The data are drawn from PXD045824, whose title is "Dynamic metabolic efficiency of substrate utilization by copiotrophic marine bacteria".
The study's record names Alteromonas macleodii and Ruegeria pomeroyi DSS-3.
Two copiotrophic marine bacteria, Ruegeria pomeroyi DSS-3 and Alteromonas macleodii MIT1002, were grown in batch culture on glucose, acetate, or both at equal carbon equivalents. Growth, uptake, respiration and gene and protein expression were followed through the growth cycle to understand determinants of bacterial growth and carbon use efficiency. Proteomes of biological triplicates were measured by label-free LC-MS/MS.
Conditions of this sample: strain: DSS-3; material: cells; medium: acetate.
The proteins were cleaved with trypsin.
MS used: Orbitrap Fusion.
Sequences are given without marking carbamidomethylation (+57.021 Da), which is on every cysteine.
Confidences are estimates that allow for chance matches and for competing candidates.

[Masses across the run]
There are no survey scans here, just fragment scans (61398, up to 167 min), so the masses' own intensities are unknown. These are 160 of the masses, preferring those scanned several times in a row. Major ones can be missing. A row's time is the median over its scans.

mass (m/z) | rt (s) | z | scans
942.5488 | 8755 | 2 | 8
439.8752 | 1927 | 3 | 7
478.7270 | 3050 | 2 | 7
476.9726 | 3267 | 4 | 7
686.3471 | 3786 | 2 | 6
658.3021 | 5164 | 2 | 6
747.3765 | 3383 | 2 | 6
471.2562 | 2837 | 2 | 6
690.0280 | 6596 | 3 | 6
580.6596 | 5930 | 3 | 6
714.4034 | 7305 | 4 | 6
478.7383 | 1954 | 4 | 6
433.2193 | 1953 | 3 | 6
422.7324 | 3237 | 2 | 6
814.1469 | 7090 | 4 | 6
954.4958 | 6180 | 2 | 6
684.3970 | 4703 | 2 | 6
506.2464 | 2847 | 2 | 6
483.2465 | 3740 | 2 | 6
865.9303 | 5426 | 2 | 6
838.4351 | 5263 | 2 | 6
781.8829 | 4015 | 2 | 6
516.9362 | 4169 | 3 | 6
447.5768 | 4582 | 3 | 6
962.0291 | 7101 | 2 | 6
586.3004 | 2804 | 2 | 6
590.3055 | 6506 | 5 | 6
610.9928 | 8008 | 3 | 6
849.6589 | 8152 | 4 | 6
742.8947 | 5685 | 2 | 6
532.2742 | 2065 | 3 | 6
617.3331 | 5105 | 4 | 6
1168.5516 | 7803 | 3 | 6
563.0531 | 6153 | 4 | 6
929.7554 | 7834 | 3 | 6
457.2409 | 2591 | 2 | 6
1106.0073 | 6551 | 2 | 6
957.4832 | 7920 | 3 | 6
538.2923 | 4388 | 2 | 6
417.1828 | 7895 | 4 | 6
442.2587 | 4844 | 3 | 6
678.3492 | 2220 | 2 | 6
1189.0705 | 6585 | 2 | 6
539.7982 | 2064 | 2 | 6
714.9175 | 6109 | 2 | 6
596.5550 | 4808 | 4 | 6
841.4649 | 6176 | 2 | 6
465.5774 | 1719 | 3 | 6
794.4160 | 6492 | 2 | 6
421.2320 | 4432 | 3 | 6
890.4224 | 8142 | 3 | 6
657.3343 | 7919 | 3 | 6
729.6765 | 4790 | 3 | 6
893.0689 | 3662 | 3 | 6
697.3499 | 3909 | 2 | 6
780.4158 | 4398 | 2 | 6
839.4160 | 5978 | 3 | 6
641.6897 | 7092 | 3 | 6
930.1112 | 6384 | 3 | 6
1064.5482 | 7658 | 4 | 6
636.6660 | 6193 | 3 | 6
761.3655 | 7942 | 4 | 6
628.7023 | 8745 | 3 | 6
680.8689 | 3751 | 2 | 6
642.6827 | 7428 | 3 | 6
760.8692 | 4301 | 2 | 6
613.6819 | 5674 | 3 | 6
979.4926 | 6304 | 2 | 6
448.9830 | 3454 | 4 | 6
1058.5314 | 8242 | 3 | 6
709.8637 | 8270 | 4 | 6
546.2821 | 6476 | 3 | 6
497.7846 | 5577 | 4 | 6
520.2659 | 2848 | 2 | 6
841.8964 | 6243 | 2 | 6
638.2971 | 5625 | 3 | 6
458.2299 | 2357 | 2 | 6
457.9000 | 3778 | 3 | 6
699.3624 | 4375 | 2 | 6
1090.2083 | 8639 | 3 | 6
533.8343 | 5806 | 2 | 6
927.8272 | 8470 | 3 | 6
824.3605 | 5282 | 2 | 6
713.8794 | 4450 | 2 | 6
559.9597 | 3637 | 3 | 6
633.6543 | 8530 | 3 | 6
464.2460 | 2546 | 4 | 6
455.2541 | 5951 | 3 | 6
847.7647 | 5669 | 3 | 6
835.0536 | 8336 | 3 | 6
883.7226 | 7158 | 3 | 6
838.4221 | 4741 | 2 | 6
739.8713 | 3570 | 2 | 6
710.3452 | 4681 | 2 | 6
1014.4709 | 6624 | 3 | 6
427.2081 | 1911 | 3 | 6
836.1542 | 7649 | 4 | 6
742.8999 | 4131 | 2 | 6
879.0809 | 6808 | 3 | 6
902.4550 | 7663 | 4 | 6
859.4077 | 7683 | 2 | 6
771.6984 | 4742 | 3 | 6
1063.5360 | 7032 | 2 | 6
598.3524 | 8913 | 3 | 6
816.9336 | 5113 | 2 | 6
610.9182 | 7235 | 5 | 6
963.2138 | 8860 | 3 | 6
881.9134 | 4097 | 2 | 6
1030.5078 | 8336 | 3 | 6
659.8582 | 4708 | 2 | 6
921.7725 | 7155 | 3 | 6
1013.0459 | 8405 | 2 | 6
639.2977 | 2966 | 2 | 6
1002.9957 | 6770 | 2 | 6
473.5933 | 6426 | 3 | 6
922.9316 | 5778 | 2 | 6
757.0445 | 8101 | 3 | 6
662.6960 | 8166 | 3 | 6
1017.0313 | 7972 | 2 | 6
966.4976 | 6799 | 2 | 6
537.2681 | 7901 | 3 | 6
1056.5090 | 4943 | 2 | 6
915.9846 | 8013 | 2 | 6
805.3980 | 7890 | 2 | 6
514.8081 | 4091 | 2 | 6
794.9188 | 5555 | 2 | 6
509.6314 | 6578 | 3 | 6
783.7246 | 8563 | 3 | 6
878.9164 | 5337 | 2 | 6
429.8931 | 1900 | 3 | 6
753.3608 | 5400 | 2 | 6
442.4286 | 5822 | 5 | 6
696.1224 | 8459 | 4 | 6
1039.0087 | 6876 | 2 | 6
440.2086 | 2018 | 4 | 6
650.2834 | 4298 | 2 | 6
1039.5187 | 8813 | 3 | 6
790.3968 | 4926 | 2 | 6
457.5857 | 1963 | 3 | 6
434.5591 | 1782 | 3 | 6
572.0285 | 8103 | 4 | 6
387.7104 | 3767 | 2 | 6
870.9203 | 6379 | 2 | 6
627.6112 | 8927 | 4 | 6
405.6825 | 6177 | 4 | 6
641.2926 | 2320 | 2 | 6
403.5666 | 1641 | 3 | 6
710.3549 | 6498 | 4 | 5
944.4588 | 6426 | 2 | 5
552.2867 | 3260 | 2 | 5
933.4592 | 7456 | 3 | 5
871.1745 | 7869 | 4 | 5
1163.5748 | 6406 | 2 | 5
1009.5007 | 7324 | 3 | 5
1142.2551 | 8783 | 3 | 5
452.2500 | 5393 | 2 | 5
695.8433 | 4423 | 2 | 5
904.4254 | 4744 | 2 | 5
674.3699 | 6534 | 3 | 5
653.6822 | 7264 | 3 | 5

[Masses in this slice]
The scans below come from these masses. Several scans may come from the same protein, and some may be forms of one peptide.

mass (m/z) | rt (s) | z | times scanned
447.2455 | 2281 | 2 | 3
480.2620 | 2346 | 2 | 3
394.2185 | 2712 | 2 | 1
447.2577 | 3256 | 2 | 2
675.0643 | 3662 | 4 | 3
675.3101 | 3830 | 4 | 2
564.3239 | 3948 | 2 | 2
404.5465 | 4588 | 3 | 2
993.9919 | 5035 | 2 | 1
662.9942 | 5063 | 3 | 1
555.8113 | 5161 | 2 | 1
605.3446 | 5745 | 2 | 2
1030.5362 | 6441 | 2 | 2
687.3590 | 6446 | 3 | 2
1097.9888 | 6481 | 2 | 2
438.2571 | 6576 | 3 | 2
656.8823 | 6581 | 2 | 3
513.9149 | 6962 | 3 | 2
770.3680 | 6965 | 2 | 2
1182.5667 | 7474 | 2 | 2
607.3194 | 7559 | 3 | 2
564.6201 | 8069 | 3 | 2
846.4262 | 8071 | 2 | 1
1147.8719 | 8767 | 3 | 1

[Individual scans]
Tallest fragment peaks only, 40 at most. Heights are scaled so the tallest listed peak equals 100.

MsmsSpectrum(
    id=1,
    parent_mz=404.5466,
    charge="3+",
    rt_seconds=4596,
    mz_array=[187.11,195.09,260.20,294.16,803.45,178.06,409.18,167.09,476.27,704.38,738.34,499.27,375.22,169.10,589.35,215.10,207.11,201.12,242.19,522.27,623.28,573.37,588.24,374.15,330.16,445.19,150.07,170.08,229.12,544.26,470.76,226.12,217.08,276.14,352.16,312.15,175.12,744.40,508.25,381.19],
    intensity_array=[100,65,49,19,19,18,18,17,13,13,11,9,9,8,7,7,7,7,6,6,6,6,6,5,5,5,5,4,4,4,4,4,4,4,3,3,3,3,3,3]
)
Match: DVGHVDLTDLK
Probability correct: 99%
Protein: Bifunctional purine biosynthesis protein PurH (purH, Q5LN38)
Labelled peaks: 260.20 is y2, 375.22 is y3, 476.27 is y4, 589.35 is y5, 704.38 is y6, 803.45 is y7, 470.76 is y8(2+), 499.27 is y9(2+), 215.10 is b2, 409.18 is b4, 508.25 is b5, 623.28 is b6, 242.19 is y2-H2O, 187.11 is a2, 381.19 is a4, 167.09 is int GH-CO, 195.09 is int GH, 201.12 is int DL-CO, 217.08 is int TD, 229.12 is int DL, 294.16 is int VGH, 312.15 is int DLT-H2O, 330.16 is int DLT, 352.16 is int HVD, 445.19 is int DLTD

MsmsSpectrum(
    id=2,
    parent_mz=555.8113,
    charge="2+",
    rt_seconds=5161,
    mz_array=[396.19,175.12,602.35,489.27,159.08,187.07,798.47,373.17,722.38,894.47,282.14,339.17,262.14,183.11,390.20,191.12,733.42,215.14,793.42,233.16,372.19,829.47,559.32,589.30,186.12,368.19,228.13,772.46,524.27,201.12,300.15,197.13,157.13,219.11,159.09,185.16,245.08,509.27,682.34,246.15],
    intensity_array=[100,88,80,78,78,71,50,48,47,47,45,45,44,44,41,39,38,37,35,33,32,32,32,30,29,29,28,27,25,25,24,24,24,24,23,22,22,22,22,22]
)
Match: [-17.0265]-QVAGGLLVQDK
Probability correct: 99%
Protein: Bifunctional purine biosynthesis protein PurH (purH, Q5LN38)
Labelled peaks: 262.14 is y2, 390.20 is y3, 489.27 is y4, 602.35 is y5, 772.46 is y7, 829.47 is y8, 282.14 is b3, 339.17 is b4, 396.19 is b5, 509.27 is b6, 372.19 is y3-H2O, 373.17 is y3-NH3, 183.11 is a2, 368.19 is a5, 228.13 is int VAG

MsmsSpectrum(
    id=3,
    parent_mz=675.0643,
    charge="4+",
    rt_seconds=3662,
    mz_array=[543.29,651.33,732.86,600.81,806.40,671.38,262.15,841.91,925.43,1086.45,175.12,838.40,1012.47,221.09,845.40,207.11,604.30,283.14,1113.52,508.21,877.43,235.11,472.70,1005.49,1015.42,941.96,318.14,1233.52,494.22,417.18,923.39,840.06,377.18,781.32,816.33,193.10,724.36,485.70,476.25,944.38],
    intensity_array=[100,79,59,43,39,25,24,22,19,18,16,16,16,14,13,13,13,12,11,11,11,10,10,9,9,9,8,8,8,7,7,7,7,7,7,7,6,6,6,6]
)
Match: YGENSHQQAAFYTDGSNRPGVATAR
Probability correct: 99%
Protein: Bifunctional purine biosynthesis protein PurH (purH, Q5LN38)
Labelled peaks: 175.12 is y1, 671.38 is y7, 543.29 is y11(2+), 600.81 is y12(2+), 651.33 is y13(2+), 732.86 is y14(2+), 806.40 is y15(2+), 841.91 is y16(2+), 877.43 is y17(2+), 1005.49 is y19(2+), 845.40 is y24(3+), 221.09 is b2, 816.33 is b7, 944.38 is b8, 472.70 is b8(2+), 1015.42 is b9, 508.21 is b9(2+), 1086.45 is b10, 1233.52 is b11, 193.10 is a2

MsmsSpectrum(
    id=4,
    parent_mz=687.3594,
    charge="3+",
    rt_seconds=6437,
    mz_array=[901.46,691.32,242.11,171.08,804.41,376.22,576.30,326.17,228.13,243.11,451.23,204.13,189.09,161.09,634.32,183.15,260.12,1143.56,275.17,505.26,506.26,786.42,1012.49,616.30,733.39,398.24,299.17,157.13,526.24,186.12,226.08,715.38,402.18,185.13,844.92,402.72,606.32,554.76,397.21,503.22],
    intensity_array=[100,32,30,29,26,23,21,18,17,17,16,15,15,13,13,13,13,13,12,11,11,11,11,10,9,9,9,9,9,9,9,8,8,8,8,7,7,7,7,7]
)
Match: TSAFGGIVALNQPLDAETAGK
Probability correct: 99%
Protein: Bifunctional purine biosynthesis protein PurH (purH, Q5LN38)
Labelled peaks: 204.13 is y2, 275.17 is y3, 376.22 is y4, 505.26 is y5, 576.30 is y6, 691.32 is y7, 901.46 is y9, 451.23 is y9(2+), 1143.56 is y11, 189.09 is b2, 260.12 is b3, 634.32 is b7, 733.39 is b8, 186.12 is y2-H2O, 1012.49 is y10-NH3, 506.26 is y10-H2O(2+), 171.08 is b2-H2O, 242.11 is b3-H2O, 503.22 is b6-H2O, 616.30 is b7-H2O, 715.38 is b8-H2O, 786.42 is b9-H2O, 161.09 is a2, 606.32 is a7, 157.13 is int AL-CO, 185.13 is int AL, 228.13 is int LN, 243.11 is int NQ, 299.17 is int ALN, 326.17 is int PLD, 397.21 is int PLDA

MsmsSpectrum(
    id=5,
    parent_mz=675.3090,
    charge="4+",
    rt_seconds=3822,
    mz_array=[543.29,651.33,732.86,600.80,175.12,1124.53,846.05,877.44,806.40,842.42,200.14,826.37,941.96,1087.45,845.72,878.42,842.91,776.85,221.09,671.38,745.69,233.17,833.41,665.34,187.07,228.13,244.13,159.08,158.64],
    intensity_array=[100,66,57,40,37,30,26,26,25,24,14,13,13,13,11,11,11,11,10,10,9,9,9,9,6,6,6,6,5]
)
Match: YGENSHQQ[+0.9840]AAFYTDGSNRPGVATAR
Probability correct: 50%
Competing matches: YGEN[+0.9840]SHQQAAFYTDGSNRPGVATAR (40%); YGENSHQ[+0.9840]QAAFYTDGSNRPGVATAR (5%)
Protein: Bifunctional purine biosynthesis protein PurH (purH, Q5LN38)
Labelled peaks (top candidate): 175.12 is y1, 671.38 is y7, 543.29 is y11(2+), 600.80 is y12(2+), 651.33 is y13(2+), 732.86 is y14(2+), 806.40 is y15(2+), 877.44 is y17(2+), 941.96 is y18(2+), 745.69 is y21(3+), 845.72 is y24(3+), 221.09 is b2, 1087.45 is b10, 833.41 is y16-NH3(2+), 159.08 is int GE-CO, 187.07 is int GE, 228.13 is int GVA, 244.13 is int ATA, 846.05 is y24(3+) M+1

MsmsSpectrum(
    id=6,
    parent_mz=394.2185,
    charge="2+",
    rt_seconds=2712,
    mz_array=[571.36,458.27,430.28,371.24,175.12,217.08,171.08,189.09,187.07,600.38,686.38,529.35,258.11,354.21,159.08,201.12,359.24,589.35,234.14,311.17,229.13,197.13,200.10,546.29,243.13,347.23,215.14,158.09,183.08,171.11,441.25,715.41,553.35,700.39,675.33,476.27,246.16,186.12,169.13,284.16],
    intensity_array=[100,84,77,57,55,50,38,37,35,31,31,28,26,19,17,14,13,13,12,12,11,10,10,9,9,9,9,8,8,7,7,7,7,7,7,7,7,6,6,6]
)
Match: TDLSPVR
Probability correct: 99%
Protein: Bifunctional purine biosynthesis protein PurH (purH, Q5LN38)
Labelled peaks: 175.12 is y1, 371.24 is y3, 458.27 is y4, 571.36 is y5, 686.38 is y6, 217.08 is b2, 158.09 is y1-NH3, 354.21 is y3-NH3, 441.25 is y4-NH3, 553.35 is y5-H2O, 189.09 is a2, 169.13 is int PV-CO, 197.13 is int PV, 201.12 is int LS, 284.16 is int SPV
Probable second peptide in the scan: ADAVALAR, 2+, precursor 393.73. Ions: 187.07 is b2, 246.16 is y2, 258.11 is b3, 359.24 is y3, 430.28 is y4, 529.35 is y5, 600.38 is y6, 715.41 is y7

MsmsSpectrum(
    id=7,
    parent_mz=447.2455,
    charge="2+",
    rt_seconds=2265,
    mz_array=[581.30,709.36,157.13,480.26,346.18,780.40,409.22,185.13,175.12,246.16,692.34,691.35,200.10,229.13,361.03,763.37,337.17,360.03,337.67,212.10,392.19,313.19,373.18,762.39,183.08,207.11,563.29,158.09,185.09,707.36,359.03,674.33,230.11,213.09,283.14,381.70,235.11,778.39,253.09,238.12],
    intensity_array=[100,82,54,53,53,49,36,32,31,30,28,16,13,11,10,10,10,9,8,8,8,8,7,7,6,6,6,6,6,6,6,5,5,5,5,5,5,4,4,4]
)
Match: LAQTAYAR
Probability correct: 99%
Protein: Bifunctional purine biosynthesis protein PurH (purH, Q5LN38)
Labelled peaks: 175.12 is y1, 246.16 is y2, 409.22 is y3, 480.26 is y4, 581.30 is y5, 709.36 is y6, 780.40 is y7, 185.13 is b2, 313.19 is b3, 158.09 is y1-NH3, 229.13 is y2-NH3, 392.19 is y3-NH3, 563.29 is y5-H2O, 691.35 is y6-H2O, 692.34 is y6-NH3, 346.18 is y6-H2O(2+), 762.39 is y7-H2O, 763.37 is y7-NH3, 381.70 is y7-H2O(2+), 157.13 is a2, 200.10 is int AQ, 207.11 is int AY-CO, 212.10 is int QT-H2O, 230.11 is int QT, 235.11 is int AY

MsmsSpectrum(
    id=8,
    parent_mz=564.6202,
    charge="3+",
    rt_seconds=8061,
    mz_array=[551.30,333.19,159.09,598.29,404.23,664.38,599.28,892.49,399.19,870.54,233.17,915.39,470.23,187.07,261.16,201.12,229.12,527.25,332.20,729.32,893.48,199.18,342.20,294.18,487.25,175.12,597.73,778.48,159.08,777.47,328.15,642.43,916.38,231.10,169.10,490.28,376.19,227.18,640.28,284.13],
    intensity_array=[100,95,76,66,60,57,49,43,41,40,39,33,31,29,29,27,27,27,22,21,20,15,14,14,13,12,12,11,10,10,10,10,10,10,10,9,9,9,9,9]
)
Match: APTEAQMADLLFAWK
Probability correct: 99%
Protein: Bifunctional purine biosynthesis protein PurH (purH, Q5LN38)
Labelled peaks: 333.19 is y2, 404.23 is y3, 551.30 is y4, 664.38 is y5, 777.47 is y6, 892.49 is y7, 169.10 is b2, 399.19 is b4, 470.23 is b5, 598.29 is b6, 729.32 is b7, 915.39 is b9, 187.07 is int AD, 199.18 is int LL-CO, 201.12 is int DL-CO, 227.18 is int LL, 229.12 is int DL, 231.10 is int TE, 233.17 is int LF-CO, 261.16 is int LF, 328.15 is int PTE, 332.20 is int LFA, 342.20 is int DLL, 527.25 is int PTEAQ, 159.09 is Imm-W

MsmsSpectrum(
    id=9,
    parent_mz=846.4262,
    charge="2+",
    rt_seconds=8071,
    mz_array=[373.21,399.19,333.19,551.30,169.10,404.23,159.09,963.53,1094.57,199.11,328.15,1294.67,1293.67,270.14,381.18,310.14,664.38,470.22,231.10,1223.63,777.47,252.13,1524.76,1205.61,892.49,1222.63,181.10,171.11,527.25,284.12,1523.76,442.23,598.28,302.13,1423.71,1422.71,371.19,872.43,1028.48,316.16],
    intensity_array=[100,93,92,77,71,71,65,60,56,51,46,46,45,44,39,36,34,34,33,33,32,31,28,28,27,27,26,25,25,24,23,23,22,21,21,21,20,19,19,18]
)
Same neutral mass as scan 8, at another charge and at about the same time. Shared peaks include that scan's b5, b6, y2, y3, y4, y5, y6 and y7.
Match: APTEAQMADLLFAWK
Probability correct: 99%
Protein: Bifunctional purine biosynthesis protein PurH (purH, Q5LN38)
Labelled peaks: 333.19 is y2, 404.23 is y3, 551.30 is y4, 664.38 is y5, 777.47 is y6, 892.49 is y7, 963.53 is y8, 1094.57 is y9, 1222.63 is y10, 1293.67 is y11, 1422.71 is y12, 1523.76 is y13, 169.10 is b2, 270.14 is b3, 399.19 is b4, 470.22 is b5, 598.28 is b6, 1028.48 is b10, 316.16 is y2-NH3, 1205.61 is y10-NH3, 252.13 is b3-H2O, 381.18 is b4-H2O, 371.19 is a4, 442.23 is a5, 171.11 is int PT-CO, 181.10 is int PT-H2O, 199.11 is int PT, 231.10 is int TE, 310.14 is int PTE-H2O, 328.15 is int PTE, 527.25 is int PTEAQ, 159.09 is Imm-W, 1223.63 is y10 M+1, 1294.67 is y11 M+1, 1423.71 is y12 M+1, 1524.76 is y13 M+1

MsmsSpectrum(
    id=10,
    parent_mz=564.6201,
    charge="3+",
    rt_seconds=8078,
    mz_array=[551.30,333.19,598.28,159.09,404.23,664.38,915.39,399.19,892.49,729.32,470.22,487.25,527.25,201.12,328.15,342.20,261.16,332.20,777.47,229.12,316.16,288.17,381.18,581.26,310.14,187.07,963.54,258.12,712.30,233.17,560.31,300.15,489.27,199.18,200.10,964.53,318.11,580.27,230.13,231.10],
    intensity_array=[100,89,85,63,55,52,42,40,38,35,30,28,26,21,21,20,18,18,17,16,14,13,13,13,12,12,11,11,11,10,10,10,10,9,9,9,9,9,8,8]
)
The same precursor as scan 8 and at about the same time. Recurring here: that scan's b7, b9, y2, y3, y4, y5, y6 and y7.
Match: APTEAQMADLLFAWK
Probability correct: 99%
Protein: Bifunctional purine biosynthesis protein PurH (purH, Q5LN38)
Labelled peaks: 333.19 is y2, 404.23 is y3, 551.30 is y4, 664.38 is y5, 777.47 is y6, 892.49 is y7, 963.54 is y8, 399.19 is b4, 470.22 is b5, 598.28 is b6, 729.32 is b7, 915.39 is b9, 316.16 is y2-NH3, 381.18 is b4-H2O, 580.27 is b6-H2O, 581.26 is b6-NH3, 712.30 is b7-NH3, 187.07 is int AD, 200.10 is int AQ, 201.12 is int DL-CO, 229.12 is int DL, 230.13 is int AW-CO, 231.10 is int TE, 233.17 is int LF-CO, 258.12 is int AW, 261.16 is int LF, 300.15 is int ADL, 310.14 is int PTE-H2O, 318.11 is int MAD, 328.15 is int PTE, 332.20 is int LFA, 342.20 is int DLL, 489.27 is int DLLF, 527.25 is int PTEAQ, 159.09 is Imm-W

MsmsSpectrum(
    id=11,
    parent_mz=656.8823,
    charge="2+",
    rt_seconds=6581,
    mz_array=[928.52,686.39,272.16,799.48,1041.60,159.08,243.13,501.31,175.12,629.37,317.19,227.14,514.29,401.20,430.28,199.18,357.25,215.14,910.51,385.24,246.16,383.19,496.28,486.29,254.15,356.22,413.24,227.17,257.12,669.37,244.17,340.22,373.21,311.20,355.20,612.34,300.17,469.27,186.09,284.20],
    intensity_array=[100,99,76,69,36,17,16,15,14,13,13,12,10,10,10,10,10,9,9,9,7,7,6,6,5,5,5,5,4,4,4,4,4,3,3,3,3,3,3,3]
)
Match: TGLIELGQALAAR
Probability correct: 99%
Protein: Bifunctional purine biosynthesis protein PurH (purH, Q5LN38)
Labelled peaks: 175.12 is y1, 246.16 is y2, 317.19 is y3, 430.28 is y4, 501.31 is y5, 629.37 is y6, 686.39 is y7, 799.48 is y8, 928.52 is y9, 1041.60 is y10, 159.08 is b2, 272.16 is b3, 385.24 is b4, 514.29 is b5, 300.17 is y3-NH3, 612.34 is y6-NH3, 669.37 is y7-NH3, 910.51 is y9-H2O, 254.15 is b3-H2O, 496.28 is b5-H2O, 244.17 is a3, 357.25 is a4, 486.29 is a5, 186.09 is int GQ, 199.18 is int LI-CO, 215.14 is int IE-CO, 227.17 is int LI, 243.13 is int IE, 257.12 is int GQA, 284.20 is int GLI, 356.22 is int LIE

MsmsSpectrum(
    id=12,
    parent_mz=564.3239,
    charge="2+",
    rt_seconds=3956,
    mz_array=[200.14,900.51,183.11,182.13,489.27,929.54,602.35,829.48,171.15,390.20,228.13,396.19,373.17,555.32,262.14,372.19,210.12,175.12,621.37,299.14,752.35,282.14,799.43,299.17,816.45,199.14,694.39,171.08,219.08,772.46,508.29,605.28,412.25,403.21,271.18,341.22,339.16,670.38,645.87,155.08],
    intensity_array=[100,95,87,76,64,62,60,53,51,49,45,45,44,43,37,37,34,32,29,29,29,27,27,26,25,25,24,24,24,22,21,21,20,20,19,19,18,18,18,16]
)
Against scan 2, the neutral mass is about 17.03 Da heavier. Shared peaks include scan 2's y2, y3, y4, y5, y7 and y8. Moved by the same mass: that scan's b3 to 299.17.
Match: QVAGGLLVQDK
Probability correct: 99%
Protein: Bifunctional purine biosynthesis protein PurH (purH, Q5LN38)
Labelled peaks: 262.14 is y2, 390.20 is y3, 489.27 is y4, 602.35 is y5, 772.46 is y7, 829.48 is y8, 900.51 is y9, 228.13 is b2, 299.17 is b3, 372.19 is y3-H2O, 373.17 is y3-NH3, 210.12 is b2-H2O, 282.14 is b3-NH3, 339.16 is b4-NH3, 396.19 is b5-NH3, 508.29 is b6-H2O, 621.37 is b7-H2O, 200.14 is a2, 271.18 is a3, 555.32 is prec-H2O(2+), 341.22 is int LVQ

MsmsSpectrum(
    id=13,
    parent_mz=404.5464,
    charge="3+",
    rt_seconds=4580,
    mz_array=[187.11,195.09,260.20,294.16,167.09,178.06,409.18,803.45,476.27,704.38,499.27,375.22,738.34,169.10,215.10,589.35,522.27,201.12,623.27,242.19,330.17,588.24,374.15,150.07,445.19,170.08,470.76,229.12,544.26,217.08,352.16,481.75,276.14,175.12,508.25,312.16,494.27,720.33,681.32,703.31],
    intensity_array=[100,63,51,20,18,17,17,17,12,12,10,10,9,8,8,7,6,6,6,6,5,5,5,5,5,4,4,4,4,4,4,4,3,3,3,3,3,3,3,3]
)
The same precursor as scan 1 and at about the same time. The peaks in common include that scan's y2, y3, y4, y5, y6, y7, y8(2+) and y9(2+).
Match: DVGHVDLTDLK
Probability correct: 99%
Protein: Bifunctional purine biosynthesis protein PurH (purH, Q5LN38)
Labelled peaks: 260.20 is y2, 375.22 is y3, 476.27 is y4, 589.35 is y5, 704.38 is y6, 803.45 is y7, 470.76 is y8(2+), 499.27 is y9(2+), 215.10 is b2, 409.18 is b4, 508.25 is b5, 623.27 is b6, 242.19 is y2-H2O, 187.11 is a2, 167.09 is int GH-CO, 195.09 is int GH, 201.12 is int DL-CO, 217.08 is int TD, 229.12 is int DL, 294.16 is int VGH, 312.16 is int DLT-H2O, 330.17 is int DLT, 352.16 is int HVD, 445.19 is int DLTD

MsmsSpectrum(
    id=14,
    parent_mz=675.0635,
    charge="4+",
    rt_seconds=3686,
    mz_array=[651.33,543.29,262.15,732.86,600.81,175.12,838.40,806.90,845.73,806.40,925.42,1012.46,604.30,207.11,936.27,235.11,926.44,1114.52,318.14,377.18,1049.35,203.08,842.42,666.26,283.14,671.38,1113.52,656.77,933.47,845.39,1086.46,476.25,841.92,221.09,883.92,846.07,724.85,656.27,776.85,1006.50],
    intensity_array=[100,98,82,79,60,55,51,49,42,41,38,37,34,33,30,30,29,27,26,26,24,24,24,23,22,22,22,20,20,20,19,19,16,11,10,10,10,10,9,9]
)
Same precursor as scan 3 and at about the same time. The peaks in common include that scan's y7, y11(2+), y12(2+), y13(2+), y14(2+), y15(2+), y16(2+) and y24(3+).
Match: YGENSHQQAAFYTDGSNRPGVATAR
Probability correct: 90%
Protein: Bifunctional purine biosynthesis protein PurH (purH, Q5LN38)
Labelled peaks: 175.12 is y1, 671.38 is y7, 543.29 is y11(2+), 600.81 is y12(2+), 651.33 is y13(2+), 732.86 is y14(2+), 806.40 is y15(2+), 841.92 is y16(2+), 845.39 is y24(3+), 221.09 is b2, 1086.46 is b10, 203.08 is b2-H2O, 806.90 is y15(2+) M+1, 842.42 is y16(2+) M+1, 845.73 is y24(3+) M+1

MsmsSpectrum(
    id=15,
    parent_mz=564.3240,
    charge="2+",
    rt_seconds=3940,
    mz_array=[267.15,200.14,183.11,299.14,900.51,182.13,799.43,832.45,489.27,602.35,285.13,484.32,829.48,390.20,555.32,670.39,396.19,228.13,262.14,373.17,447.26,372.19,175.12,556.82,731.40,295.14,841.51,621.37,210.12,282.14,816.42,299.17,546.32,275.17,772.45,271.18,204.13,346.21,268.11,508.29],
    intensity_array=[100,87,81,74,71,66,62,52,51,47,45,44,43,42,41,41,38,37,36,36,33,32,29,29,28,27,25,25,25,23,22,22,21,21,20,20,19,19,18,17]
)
The same precursor as scan 12 and at about the same time. The peaks in common include that scan's b3, y2, y3, y4, y5, y7, y8 and y9.
Match: QVAGGLLVQDK
Probability correct: 99%
Protein: Bifunctional purine biosynthesis protein PurH (purH, Q5LN38)
Labelled peaks: 262.14 is y2, 390.20 is y3, 489.27 is y4, 602.35 is y5, 772.45 is y7, 829.48 is y8, 900.51 is y9, 228.13 is b2, 299.17 is b3, 372.19 is y3-H2O, 373.17 is y3-NH3, 210.12 is b2-H2O, 282.14 is b3-NH3, 396.19 is b5-NH3, 508.29 is b6-H2O, 621.37 is b7-H2O, 200.14 is a2, 271.18 is a3, 555.32 is prec-H2O(2+)
Probable second peptide in the scan: FFTGQVTAAGK, 2+, precursor 563.80. Ions: 204.13 is y2, 275.17 is y3, 295.14 is b2, 346.21 is y4, 447.26 is y5, 546.32 is y6, 731.40 is y8, 832.45 is y9

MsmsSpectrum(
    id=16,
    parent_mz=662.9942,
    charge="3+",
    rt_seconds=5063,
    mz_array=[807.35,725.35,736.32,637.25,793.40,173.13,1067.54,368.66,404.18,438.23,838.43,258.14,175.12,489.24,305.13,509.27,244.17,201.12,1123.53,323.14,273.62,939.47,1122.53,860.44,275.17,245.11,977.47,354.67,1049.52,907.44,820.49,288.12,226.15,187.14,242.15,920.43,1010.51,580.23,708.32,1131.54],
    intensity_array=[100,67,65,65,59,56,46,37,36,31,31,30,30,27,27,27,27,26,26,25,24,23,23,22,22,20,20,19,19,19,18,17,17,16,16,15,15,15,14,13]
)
Match: HANPCGVALGATLSEAYQK
Probability correct: 99%
Protein: Bifunctional purine biosynthesis protein PurH (purH, Q5LN38)
Labelled peaks: 275.17 is y2, 438.23 is y3, 509.27 is y4, 725.35 is y6, 838.43 is y7, 939.47 is y8, 1010.51 is y9, 1067.54 is y10, 323.14 is b3, 580.23 is b5, 637.25 is b6, 736.32 is b7, 368.66 is b7(2+), 807.35 is b8, 404.18 is b8(2+), 920.43 is b9, 977.47 is b10, 489.24 is b10(2+), 258.14 is y2-NH3, 708.32 is y6-NH3, 354.67 is y6-NH3(2+), 1049.52 is y10-H2O, 305.13 is b3-H2O, 1131.54 is b12-H2O, 173.13 is int LS-CO, 201.12 is int LS, 242.15 is int ALG, 288.12 is int SEA

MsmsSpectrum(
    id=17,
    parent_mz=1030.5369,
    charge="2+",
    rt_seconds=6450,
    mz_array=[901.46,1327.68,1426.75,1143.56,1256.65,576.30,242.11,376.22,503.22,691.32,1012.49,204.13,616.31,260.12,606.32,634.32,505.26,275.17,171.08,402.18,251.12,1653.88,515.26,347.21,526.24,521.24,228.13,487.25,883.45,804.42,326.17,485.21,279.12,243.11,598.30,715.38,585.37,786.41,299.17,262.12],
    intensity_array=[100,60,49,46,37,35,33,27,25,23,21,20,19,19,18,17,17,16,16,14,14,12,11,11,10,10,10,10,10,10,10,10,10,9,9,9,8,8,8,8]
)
The same neutral mass as scan 4, in a different charge state and at about the same time. Shared peaks include scan 4's y2, y3, y4, y5, y6, y7, y9 and y11.
Match: TSAFGGIVALNQPLDAETAGK
Probability correct: 99%
Protein: Bifunctional purine biosynthesis protein PurH (purH, Q5LN38)
Labelled peaks: 204.13 is y2, 275.17 is y3, 376.22 is y4, 505.26 is y5, 576.30 is y6, 691.32 is y7, 901.46 is y9, 515.26 is y10(2+), 1143.56 is y11, 1327.68 is y13, 1426.75 is y14, 1653.88 is y17, 260.12 is b3, 521.24 is b6, 634.32 is b7, 804.42 is b9, 487.25 is y5-H2O, 883.45 is y9-H2O, 1012.49 is y10-NH3, 171.08 is b2-H2O, 242.11 is b3-H2O, 503.22 is b6-H2O, 616.31 is b7-H2O, 715.38 is b8-H2O, 786.41 is b9-H2O, 606.32 is a7, 228.13 is int LN, 243.11 is int NQ, 262.12 is int FGG, 299.17 is int ALN, 326.17 is int PLD

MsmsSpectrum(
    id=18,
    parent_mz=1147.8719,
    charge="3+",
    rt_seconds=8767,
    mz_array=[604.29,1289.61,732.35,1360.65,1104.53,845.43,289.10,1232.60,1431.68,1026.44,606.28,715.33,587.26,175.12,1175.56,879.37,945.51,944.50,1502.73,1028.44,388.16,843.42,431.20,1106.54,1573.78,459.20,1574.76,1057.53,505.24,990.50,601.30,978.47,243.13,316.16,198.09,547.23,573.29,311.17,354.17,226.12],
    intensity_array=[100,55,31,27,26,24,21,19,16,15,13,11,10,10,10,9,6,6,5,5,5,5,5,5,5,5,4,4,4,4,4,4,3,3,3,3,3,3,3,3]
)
Match: GCAVASDAFFPFADGLLEAAAAGGACVIQPGGSMR
Probability correct: 99%
Protein: Bifunctional purine biosynthesis protein PurH (purH, Q5LN38)
Labelled peaks: 175.12 is y1, 604.29 is y6, 732.35 is y7, 845.43 is y8, 944.50 is y9, 1104.53 is y10, 1175.56 is y11, 1232.60 is y12, 1289.61 is y13, 1360.65 is y14, 1431.68 is y15, 1502.73 is y16, 1573.78 is y17, 289.10 is b3, 388.16 is b4, 459.20 is b5, 879.37 is b9, 1026.44 is b10, 587.26 is y6-NH3, 715.33 is y7-NH3, 226.12 is int QP, 243.13 is int LE, 316.16 is int PFA, 601.30 is int PFADGL

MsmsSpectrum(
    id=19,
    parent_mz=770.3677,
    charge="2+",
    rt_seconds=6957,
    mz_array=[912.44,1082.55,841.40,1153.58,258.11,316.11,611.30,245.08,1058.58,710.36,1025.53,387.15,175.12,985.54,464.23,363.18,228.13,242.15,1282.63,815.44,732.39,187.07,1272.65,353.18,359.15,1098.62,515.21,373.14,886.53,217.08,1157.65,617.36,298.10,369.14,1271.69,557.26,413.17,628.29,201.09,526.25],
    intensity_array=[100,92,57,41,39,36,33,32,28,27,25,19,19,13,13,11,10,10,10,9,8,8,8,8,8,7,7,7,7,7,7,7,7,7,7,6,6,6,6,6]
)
Match: AADEAGLAMVFTGMR
Probability correct: 99%
Protein: Bifunctional purine biosynthesis protein PurH (purH, Q5LN38)
Labelled peaks: 175.12 is y1, 363.18 is y3, 464.23 is y4, 611.30 is y5, 710.36 is y6, 841.40 is y7, 912.44 is y8, 1025.53 is y9, 1082.55 is y10, 1153.58 is y11, 1282.63 is y12, 258.11 is b3, 387.15 is b4, 515.21 is b6, 628.29 is b7, 369.14 is b4-H2O, 359.15 is a4, 187.07 is int AD, 201.09 is int EA, 217.08 is int DE-CO, 242.15 is int AGL, 245.08 is int DE, 298.10 is int ADE-H2O, 316.11 is int ADE, 373.14 is int DEAG
Probable second peptide in the scan: GVINVGDSIEIVGIR, 2+, precursor 770.94. Ions: 886.53 is y8, 1058.58 is y10, 1157.65 is y11, 1271.69 is y12

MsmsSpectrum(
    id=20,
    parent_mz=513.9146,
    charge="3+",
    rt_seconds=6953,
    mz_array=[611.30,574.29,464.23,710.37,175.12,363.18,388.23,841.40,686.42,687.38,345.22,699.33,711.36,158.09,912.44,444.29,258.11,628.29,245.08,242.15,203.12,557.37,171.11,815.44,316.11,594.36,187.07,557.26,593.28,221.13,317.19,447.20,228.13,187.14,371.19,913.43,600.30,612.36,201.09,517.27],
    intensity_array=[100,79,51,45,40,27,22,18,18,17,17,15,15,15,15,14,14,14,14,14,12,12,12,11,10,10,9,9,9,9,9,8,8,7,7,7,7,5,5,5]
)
The same neutral mass as scan 19, in a different charge state and at about the same time. The peaks in common include scan 19's b7, y1, y3, y4, y5, y6, y7 and y8.
Match: AADEAGLAMVFTGMR
Probability correct: 99%
Protein: Bifunctional purine biosynthesis protein PurH (purH, Q5LN38)
Labelled peaks: 175.12 is y1, 363.18 is y3, 464.23 is y4, 611.30 is y5, 710.37 is y6, 841.40 is y7, 912.44 is y8, 258.11 is b3, 628.29 is b7, 699.33 is b8, 158.09 is y1-NH3, 447.20 is y4-NH3, 593.28 is y5-H2O, 600.30 is a7, 171.11 is int GL, 187.07 is int AD, 201.09 is int EA, 242.15 is int AGL, 245.08 is int DE, 316.11 is int ADE, 371.19 is int EAGL
Probable second peptide in the scan: QVTILGLGALGEAAAR, 3+, precursor 513.97. Ions: 228.13 is b2, 317.19 is y3, 388.23 is y4, 517.27 is y5, 574.29 is y6, 687.38 is y7, 815.44 is y9

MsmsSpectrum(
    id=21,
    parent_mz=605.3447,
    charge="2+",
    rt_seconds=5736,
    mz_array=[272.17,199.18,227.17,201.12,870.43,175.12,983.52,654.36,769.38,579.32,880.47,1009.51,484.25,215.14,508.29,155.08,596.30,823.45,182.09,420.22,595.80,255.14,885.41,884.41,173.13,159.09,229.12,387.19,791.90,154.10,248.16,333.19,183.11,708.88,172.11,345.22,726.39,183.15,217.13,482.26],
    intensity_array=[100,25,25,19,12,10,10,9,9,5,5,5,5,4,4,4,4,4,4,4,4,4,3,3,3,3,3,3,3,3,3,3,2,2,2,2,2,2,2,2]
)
Match: LLLTDGLPDPR
Probability correct: 99%
Protein: Bifunctional purine biosynthesis protein PurH (purH, Q5LN38)
Labelled peaks: 175.12 is y1, 272.17 is y2, 484.25 is y4, 654.36 is y6, 769.38 is y7, 870.43 is y8, 983.52 is y9, 227.17 is b2, 255.14 is y2-NH3, 579.32 is y5-H2O, 199.18 is a2, 215.14 is int LT, 387.19 is int LTDG
Probable second peptide in the scan: QAEGPFAYLGR, 2+, precursor 604.81. Ions: 345.22 is y3, 508.29 is y4, 726.39 is y6, 823.45 is y7, 880.47 is y8, 1009.51 is y9

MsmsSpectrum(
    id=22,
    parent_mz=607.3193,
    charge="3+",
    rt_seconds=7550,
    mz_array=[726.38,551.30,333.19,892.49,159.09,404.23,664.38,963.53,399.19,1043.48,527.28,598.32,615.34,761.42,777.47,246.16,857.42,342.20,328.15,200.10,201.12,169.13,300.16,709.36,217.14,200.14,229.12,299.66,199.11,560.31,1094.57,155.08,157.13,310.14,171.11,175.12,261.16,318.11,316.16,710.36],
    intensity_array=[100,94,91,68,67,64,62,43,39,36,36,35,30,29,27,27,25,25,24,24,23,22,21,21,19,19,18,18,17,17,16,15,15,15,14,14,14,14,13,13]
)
Compared with scan 8, this peptide measures about 128.10 Da heavier. Recurring here: that scan's y2, y3, y4, y5, y6 and y7. Shifted by that mass: scan 8's b4 to 527.28 (b5 here), b5 to 598.32 (b6 here), b6 to 726.38 (b7 here), b7 to 857.42 (b8 here), b9 to 1043.48 (b10 here).
Match: KAPTEAQMADLLFAWK
Probability correct: 99%
Protein: Bifunctional purine biosynthesis protein PurH (purH, Q5LN38)
Labelled peaks: 333.19 is y2, 404.23 is y3, 551.30 is y4, 664.38 is y5, 777.47 is y6, 892.49 is y7, 963.53 is y8, 1094.57 is y9, 200.14 is b2, 527.28 is b5, 598.32 is b6, 299.66 is b6(2+), 726.38 is b7, 857.42 is b8, 1043.48 is b10, 316.16 is y2-NH3, 171.11 is int PT-CO, 199.11 is int PT, 200.10 is int AQ, 201.12 is int DL-CO, 229.12 is int DL, 261.16 is int LF, 300.16 is int ADL, 310.14 is int PTE-H2O, 318.11 is int MAD, 328.15 is int PTE, 342.20 is int DLL, 399.19 is int APTE, 159.09 is Imm-W

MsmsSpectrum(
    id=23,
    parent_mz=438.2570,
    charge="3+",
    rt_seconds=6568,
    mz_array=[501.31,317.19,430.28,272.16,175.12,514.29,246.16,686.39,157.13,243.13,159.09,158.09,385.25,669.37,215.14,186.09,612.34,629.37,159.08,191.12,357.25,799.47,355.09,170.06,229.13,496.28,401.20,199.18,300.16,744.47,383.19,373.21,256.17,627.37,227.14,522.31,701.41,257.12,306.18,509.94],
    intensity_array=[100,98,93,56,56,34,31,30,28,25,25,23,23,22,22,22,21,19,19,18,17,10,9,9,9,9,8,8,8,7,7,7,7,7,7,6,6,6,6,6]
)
Same neutral mass as scan 11, in a different charge state and at about the same time. Shared peaks include scan 11's y1, y2, y3, y4, y5, y6, y7 and y8.
Match: TGLIELGQALAAR
Probability correct: 99%
Protein: Bifunctional purine biosynthesis protein PurH (purH, Q5LN38)
Labelled peaks: 175.12 is y1, 246.16 is y2, 317.19 is y3, 430.28 is y4, 501.31 is y5, 629.37 is y6, 686.39 is y7, 799.47 is y8, 159.08 is b2, 272.16 is b3, 385.25 is b4, 514.29 is b5, 627.37 is b6, 158.09 is y1-NH3, 229.13 is y2-NH3, 300.16 is y3-NH3, 612.34 is y6-NH3, 669.37 is y7-NH3, 496.28 is b5-H2O, 357.25 is a4, 186.09 is int GQ, 215.14 is int IE-CO, 243.13 is int IE, 256.17 is int ALA, 257.12 is int GQA

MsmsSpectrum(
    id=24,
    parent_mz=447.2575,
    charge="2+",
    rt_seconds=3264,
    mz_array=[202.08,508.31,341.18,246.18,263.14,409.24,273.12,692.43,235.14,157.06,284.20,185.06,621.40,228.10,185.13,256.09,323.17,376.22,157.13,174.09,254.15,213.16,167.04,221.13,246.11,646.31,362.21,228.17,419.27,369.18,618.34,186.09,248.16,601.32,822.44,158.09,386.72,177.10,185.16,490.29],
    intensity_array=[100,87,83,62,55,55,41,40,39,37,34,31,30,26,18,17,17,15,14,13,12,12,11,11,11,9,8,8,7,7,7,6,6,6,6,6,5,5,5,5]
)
Match: SNAIVYVK
Probability correct: 99%
Protein: Bifunctional purine biosynthesis protein PurH (purH, Q5LN38)
Labelled peaks: 246.18 is y2, 409.24 is y3, 508.31 is y4, 621.40 is y5, 692.43 is y6, 202.08 is b2, 273.12 is b3, 228.17 is y2-H2O, 185.06 is b2-NH3, 256.09 is b3-NH3, 369.18 is b4-NH3, 174.09 is a2, 157.13 is int AI-CO, 158.09 is int NA-CO, 185.13 is int AI, 185.16 is int IV-CO, 186.09 is int NA, 213.16 is int IV, 235.14 is int VY-CO, 263.14 is int VY, 284.20 is int AIV, 362.21 is int VYV, 376.22 is int IVY

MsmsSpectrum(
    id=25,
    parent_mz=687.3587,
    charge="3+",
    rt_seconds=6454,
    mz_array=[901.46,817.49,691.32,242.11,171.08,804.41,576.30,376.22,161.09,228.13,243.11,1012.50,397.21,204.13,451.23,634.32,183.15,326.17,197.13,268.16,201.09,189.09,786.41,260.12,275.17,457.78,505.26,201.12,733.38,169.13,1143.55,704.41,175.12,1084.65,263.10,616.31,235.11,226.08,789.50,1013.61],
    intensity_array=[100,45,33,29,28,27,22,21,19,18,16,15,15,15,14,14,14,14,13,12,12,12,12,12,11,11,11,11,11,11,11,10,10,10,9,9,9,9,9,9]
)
The same precursor as scan 4 and at about the same time. The peaks in common include scan 4's y3, y4, y5, y6, y7, y9, y9(2+) and y11.
Match: TSAFGGIVALNQPLDAETAGK
Probability correct: 99%
Protein: Bifunctional purine biosynthesis protein PurH (purH, Q5LN38)
Labelled peaks: 204.13 is y2, 275.17 is y3, 376.22 is y4, 505.26 is y5, 576.30 is y6, 691.32 is y7, 901.46 is y9, 451.23 is y9(2+), 1143.55 is y11, 189.09 is b2, 260.12 is b3, 634.32 is b7, 733.38 is b8, 1012.50 is y10-NH3, 171.08 is b2-H2O, 242.11 is b3-H2O, 616.31 is b7-H2O, 786.41 is b9-H2O, 161.09 is a2, 201.09 is int AE, 228.13 is int LN, 243.11 is int NQ, 326.17 is int PLD, 397.21 is int PLDA

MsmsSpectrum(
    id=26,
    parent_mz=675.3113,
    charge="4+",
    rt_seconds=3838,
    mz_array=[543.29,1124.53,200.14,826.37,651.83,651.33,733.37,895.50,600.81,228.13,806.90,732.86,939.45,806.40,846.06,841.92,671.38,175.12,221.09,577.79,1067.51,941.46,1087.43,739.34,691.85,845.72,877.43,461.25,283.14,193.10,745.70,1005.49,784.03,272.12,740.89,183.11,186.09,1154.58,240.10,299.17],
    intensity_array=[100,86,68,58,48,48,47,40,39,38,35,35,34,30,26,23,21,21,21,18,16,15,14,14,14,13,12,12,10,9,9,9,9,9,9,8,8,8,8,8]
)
Compared with scan 3, the neutral mass is about 0.99 Da heavier. Shared peaks include scan 3's y11(2+), y12(2+), y13(2+), y14(2+), y15(2+), y16(2+), y17(2+) and y19(2+). Moved by the same mass, divided by the ion's charge: scan 3's y24(3+) to 845.72.
Match: YGEN[+0.9840]SHQQAAFYTDGSNRPGVATAR
Probability correct: 80%
Competing matches: YGENSHQQAAFYTDGSNRPGVATAR isolated at M+1 (5%)
Protein: Bifunctional purine biosynthesis protein PurH (purH, Q5LN38)
Labelled peaks (top candidate): 175.12 is y1, 671.38 is y7, 543.29 is y11(2+), 600.81 is y12(2+), 651.33 is y13(2+), 732.86 is y14(2+), 806.40 is y15(2+), 841.92 is y16(2+), 877.43 is y17(2+), 941.46 is y18(2+), 1005.49 is y19(2+), 845.72 is y24(3+), 221.09 is b2, 193.10 is a2, 228.13 is int GVA, 651.83 is y13(2+) M+1, 733.37 is y14(2+) M+1, 806.90 is y15(2+) M+1, 846.06 is y24(3+) M+1

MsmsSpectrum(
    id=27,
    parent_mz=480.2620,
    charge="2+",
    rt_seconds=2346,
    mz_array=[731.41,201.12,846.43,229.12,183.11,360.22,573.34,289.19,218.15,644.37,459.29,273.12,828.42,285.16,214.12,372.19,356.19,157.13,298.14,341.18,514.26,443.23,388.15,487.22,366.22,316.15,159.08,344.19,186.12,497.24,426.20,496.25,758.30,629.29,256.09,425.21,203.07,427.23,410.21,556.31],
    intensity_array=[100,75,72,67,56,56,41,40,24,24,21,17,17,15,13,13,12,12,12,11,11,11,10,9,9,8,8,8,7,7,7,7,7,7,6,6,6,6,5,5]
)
Match: LDSANVAAAK
Probability correct: 99%
Protein: Bifunctional purine biosynthesis protein PurH (purH, Q5LN38)
Labelled peaks: 218.15 is y2, 289.19 is y3, 360.22 is y4, 459.29 is y5, 573.34 is y6, 644.37 is y7, 731.41 is y8, 846.43 is y9, 229.12 is b2, 316.15 is b3, 556.31 is y6-NH3, 828.42 is y9-H2O, 298.14 is b3-H2O, 201.12 is a2, 159.08 is int SA, 186.12 is int NV-CO, 203.07 is int DS, 214.12 is int NV, 273.12 is int SAN, 285.16 is int ANV, 356.19 is int ANVA, 372.19 is int SANV, 388.15 is int DSAN

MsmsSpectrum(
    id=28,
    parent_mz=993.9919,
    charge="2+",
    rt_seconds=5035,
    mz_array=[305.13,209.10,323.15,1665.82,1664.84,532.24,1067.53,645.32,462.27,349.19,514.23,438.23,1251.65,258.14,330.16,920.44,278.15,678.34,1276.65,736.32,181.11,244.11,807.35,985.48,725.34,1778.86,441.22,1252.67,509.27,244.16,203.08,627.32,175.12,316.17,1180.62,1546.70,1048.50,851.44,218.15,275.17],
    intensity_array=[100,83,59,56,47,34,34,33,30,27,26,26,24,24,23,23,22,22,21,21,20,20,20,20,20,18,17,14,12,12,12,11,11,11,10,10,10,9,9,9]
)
Same neutral mass as scan 16, at another charge and at about the same time. Shared peaks include that scan's b7, b8, b9, y2, y3, y4, y6 and y10.
Match: HANPCGVALGATLSEAYQK
Probability correct: 99%
Protein: Bifunctional purine biosynthesis protein PurH (purH, Q5LN38)
Labelled peaks: 275.17 is y2, 438.23 is y3, 509.27 is y4, 725.34 is y6, 1067.53 is y10, 1180.62 is y11, 1251.65 is y12, 1664.84 is y16, 1778.86 is y17, 209.10 is b2, 323.15 is b3, 736.32 is b7, 807.35 is b8, 920.44 is b9, 1048.50 is b11, 258.14 is y2-NH3, 305.13 is b3-H2O, 181.11 is a2, 985.48 is prec-NH3(2+), 330.16 is int LSE

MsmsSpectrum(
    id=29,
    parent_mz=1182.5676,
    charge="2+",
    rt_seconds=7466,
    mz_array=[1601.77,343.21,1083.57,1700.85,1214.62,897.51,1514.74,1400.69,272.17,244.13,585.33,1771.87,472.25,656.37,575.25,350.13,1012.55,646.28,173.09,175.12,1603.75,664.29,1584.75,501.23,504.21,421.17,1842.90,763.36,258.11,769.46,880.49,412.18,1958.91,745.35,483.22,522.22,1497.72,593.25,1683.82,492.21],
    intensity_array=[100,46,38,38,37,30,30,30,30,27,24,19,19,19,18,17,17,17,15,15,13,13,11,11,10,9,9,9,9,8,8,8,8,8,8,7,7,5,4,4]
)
Match: TAAYDAAVSNWMADQLALEAPR
Probability correct: 99%
Protein: Bifunctional purine biosynthesis protein PurH (purH, Q5LN38)
Labelled peaks: 175.12 is y1, 272.17 is y2, 343.21 is y3, 472.25 is y4, 585.33 is y5, 656.37 is y6, 769.46 is y7, 897.51 is y8, 1012.55 is y9, 1083.57 is y10, 1214.62 is y11, 1400.69 is y12, 1514.74 is y13, 1601.77 is y14, 1700.85 is y15, 1771.87 is y16, 1842.90 is y17, 173.09 is b2, 244.13 is b3, 522.22 is b5, 593.25 is b6, 664.29 is b7, 763.36 is b8, 880.49 is y8-NH3, 1497.72 is y13-NH3, 1584.75 is y14-NH3, 1683.82 is y15-NH3, 504.21 is b5-H2O, 575.25 is b6-H2O, 646.28 is b7-H2O, 745.35 is b8-H2O, 258.11 is int DAA, 350.13 is int AYD, 421.17 is int AAYD

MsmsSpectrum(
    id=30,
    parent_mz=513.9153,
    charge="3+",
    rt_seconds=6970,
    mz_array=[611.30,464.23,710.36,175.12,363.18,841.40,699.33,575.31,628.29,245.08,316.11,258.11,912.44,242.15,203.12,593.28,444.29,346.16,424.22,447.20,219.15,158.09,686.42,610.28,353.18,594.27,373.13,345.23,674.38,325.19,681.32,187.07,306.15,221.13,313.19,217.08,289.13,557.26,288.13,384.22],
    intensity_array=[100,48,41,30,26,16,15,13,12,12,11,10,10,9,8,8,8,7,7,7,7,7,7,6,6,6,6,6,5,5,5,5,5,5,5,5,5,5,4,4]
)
The same precursor as scan 20 and at about the same time. Shared peaks include that scan's b8, y1, y3, y4, y5, y6, y7 and y8.
Match: AADEAGLAMVFTGMR
Probability correct: 99%
Protein: Bifunctional purine biosynthesis protein PurH (purH, Q5LN38)
Labelled peaks: 175.12 is y1, 363.18 is y3, 464.23 is y4, 611.30 is y5, 710.36 is y6, 841.40 is y7, 912.44 is y8, 258.11 is b3, 628.29 is b7, 699.33 is b8, 158.09 is y1-NH3, 289.13 is y2-NH3, 346.16 is y3-NH3, 447.20 is y4-NH3, 593.28 is y5-H2O, 594.27 is y5-NH3, 610.28 is b7-H2O, 681.32 is b8-H2O, 187.07 is int AD, 217.08 is int DE-CO, 242.15 is int AGL, 245.08 is int DE, 288.13 is int FTG-H2O, 306.15 is int FTG, 313.19 is int AGLA, 316.11 is int ADE, 373.13 is int DEAG

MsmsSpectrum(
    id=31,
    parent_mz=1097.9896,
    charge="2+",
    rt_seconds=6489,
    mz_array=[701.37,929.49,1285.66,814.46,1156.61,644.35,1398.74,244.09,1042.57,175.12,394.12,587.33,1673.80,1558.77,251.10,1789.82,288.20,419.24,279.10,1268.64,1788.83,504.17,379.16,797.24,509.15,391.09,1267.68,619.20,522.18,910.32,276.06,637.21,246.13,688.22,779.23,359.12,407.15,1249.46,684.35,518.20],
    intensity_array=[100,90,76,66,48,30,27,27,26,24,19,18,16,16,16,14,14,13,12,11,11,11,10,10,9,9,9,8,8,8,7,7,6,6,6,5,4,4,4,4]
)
Match: GADYDDCIENIDIGGPAMIR
Probability correct: 99%
Protein: Bifunctional purine biosynthesis protein PurH (purH, Q5LN38)
Labelled peaks: 175.12 is y1, 288.20 is y2, 419.24 is y3, 587.33 is y5, 644.35 is y6, 701.37 is y7, 814.46 is y8, 929.49 is y9, 1042.57 is y10, 1156.61 is y11, 1285.66 is y12, 1398.74 is y13, 1558.77 is y14, 1673.80 is y15, 1788.83 is y16, 244.09 is b3, 407.15 is b4, 522.18 is b5, 637.21 is b6, 797.24 is b7, 910.32 is b8, 684.35 is y7-NH3, 504.17 is b5-H2O, 619.20 is b6-H2O, 779.23 is b7-H2O, 1249.46 is b11-NH3, 379.16 is a4, 251.10 is int DY-CO, 276.06 is int DC, 279.10 is int DY, 391.09 is int DDC, 394.12 is int DYD, 509.15 is int DYDD, 1789.82 is y16 M+1

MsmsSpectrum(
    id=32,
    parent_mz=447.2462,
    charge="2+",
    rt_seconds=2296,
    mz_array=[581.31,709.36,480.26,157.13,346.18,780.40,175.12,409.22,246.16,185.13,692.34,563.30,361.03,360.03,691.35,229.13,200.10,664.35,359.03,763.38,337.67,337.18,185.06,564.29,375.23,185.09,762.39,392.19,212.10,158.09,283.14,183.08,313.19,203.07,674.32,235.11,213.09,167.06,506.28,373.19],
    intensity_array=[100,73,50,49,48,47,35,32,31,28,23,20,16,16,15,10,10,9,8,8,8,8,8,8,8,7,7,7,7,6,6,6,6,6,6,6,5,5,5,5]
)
The same precursor as scan 7. Recurring here: that scan's b3, y1, y2, y3, y4, y5, y6 and y7.
Match: LAQTAYAR
Probability correct: 99%
Protein: Bifunctional purine biosynthesis protein PurH (purH, Q5LN38)
Labelled peaks: 175.12 is y1, 246.16 is y2, 409.22 is y3, 480.26 is y4, 581.31 is y5, 709.36 is y6, 780.40 is y7, 185.13 is b2, 313.19 is b3, 158.09 is y1-NH3, 229.13 is y2-NH3, 392.19 is y3-NH3, 563.30 is y5-H2O, 691.35 is y6-H2O, 692.34 is y6-NH3, 346.18 is y6-H2O(2+), 762.39 is y7-H2O, 763.38 is y7-NH3, 157.13 is a2, 200.10 is int AQ, 235.11 is int AY

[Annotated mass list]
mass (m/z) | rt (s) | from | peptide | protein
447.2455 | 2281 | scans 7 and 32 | LAQTAYAR | purH
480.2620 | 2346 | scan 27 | LDSANVAAAK | purH
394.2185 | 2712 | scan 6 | TDLSPVR | purH
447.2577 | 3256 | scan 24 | SNAIVYVK | purH
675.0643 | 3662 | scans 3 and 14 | YGENSHQQAAFYTDGSNRPGVATAR | purH
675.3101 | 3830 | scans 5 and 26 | YGEN[+0.9840]SHQQAAFYTDGSNRPGVATAR (uncertain) | purH
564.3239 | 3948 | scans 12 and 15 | QVAGGLLVQDK | purH
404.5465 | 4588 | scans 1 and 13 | DVGHVDLTDLK | purH
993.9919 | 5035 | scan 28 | HANPCGVALGATLSEAYQK | purH
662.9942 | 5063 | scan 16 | HANPCGVALGATLSEAYQK | purH
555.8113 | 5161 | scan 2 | [-17.0265]-QVAGGLLVQDK | purH
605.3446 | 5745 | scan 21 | LLLTDGLPDPR | purH
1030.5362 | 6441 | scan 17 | TSAFGGIVALNQPLDAETAGK | purH
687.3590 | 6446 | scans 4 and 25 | TSAFGGIVALNQPLDAETAGK | purH
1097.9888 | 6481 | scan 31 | GADYDDCIENIDIGGPAMIR | purH
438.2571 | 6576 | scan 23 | TGLIELGQALAAR | purH
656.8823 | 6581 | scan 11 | TGLIELGQALAAR | purH
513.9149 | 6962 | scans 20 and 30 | AADEAGLAMVFTGMR | purH
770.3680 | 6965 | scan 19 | AADEAGLAMVFTGMR | purH
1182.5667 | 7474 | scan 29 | TAAYDAAVSNWMADQLALEAPR | purH
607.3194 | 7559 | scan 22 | KAPTEAQMADLLFAWK | purH
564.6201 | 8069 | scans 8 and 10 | APTEAQMADLLFAWK | purH
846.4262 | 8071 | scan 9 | APTEAQMADLLFAWK | purH
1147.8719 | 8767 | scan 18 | GCAVASDAFFPFADGLLEAAAAGGACVIQPGGSMR | purH

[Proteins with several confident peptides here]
- Scans 1, 2, 3, 4, 5, 6, 7, 8, 9, 10, 11, 12, 13, 14, 15, 16, 17, 18, 19, 20, 21, 22, 23, 24, 25, 26, 27, 28, 29, 30, 31 and 32: 17 peptides of Bifunctional purine biosynthesis protein PurH (purH, Q5LN38). These scans cover residues 2-8, 18-30, 117-136, 176-205, 219-243, 281-299, 306-326, 356-366, 374-395, 400-415, 422-429, 444-453, 470-504 and 511-525 of its 529 residues.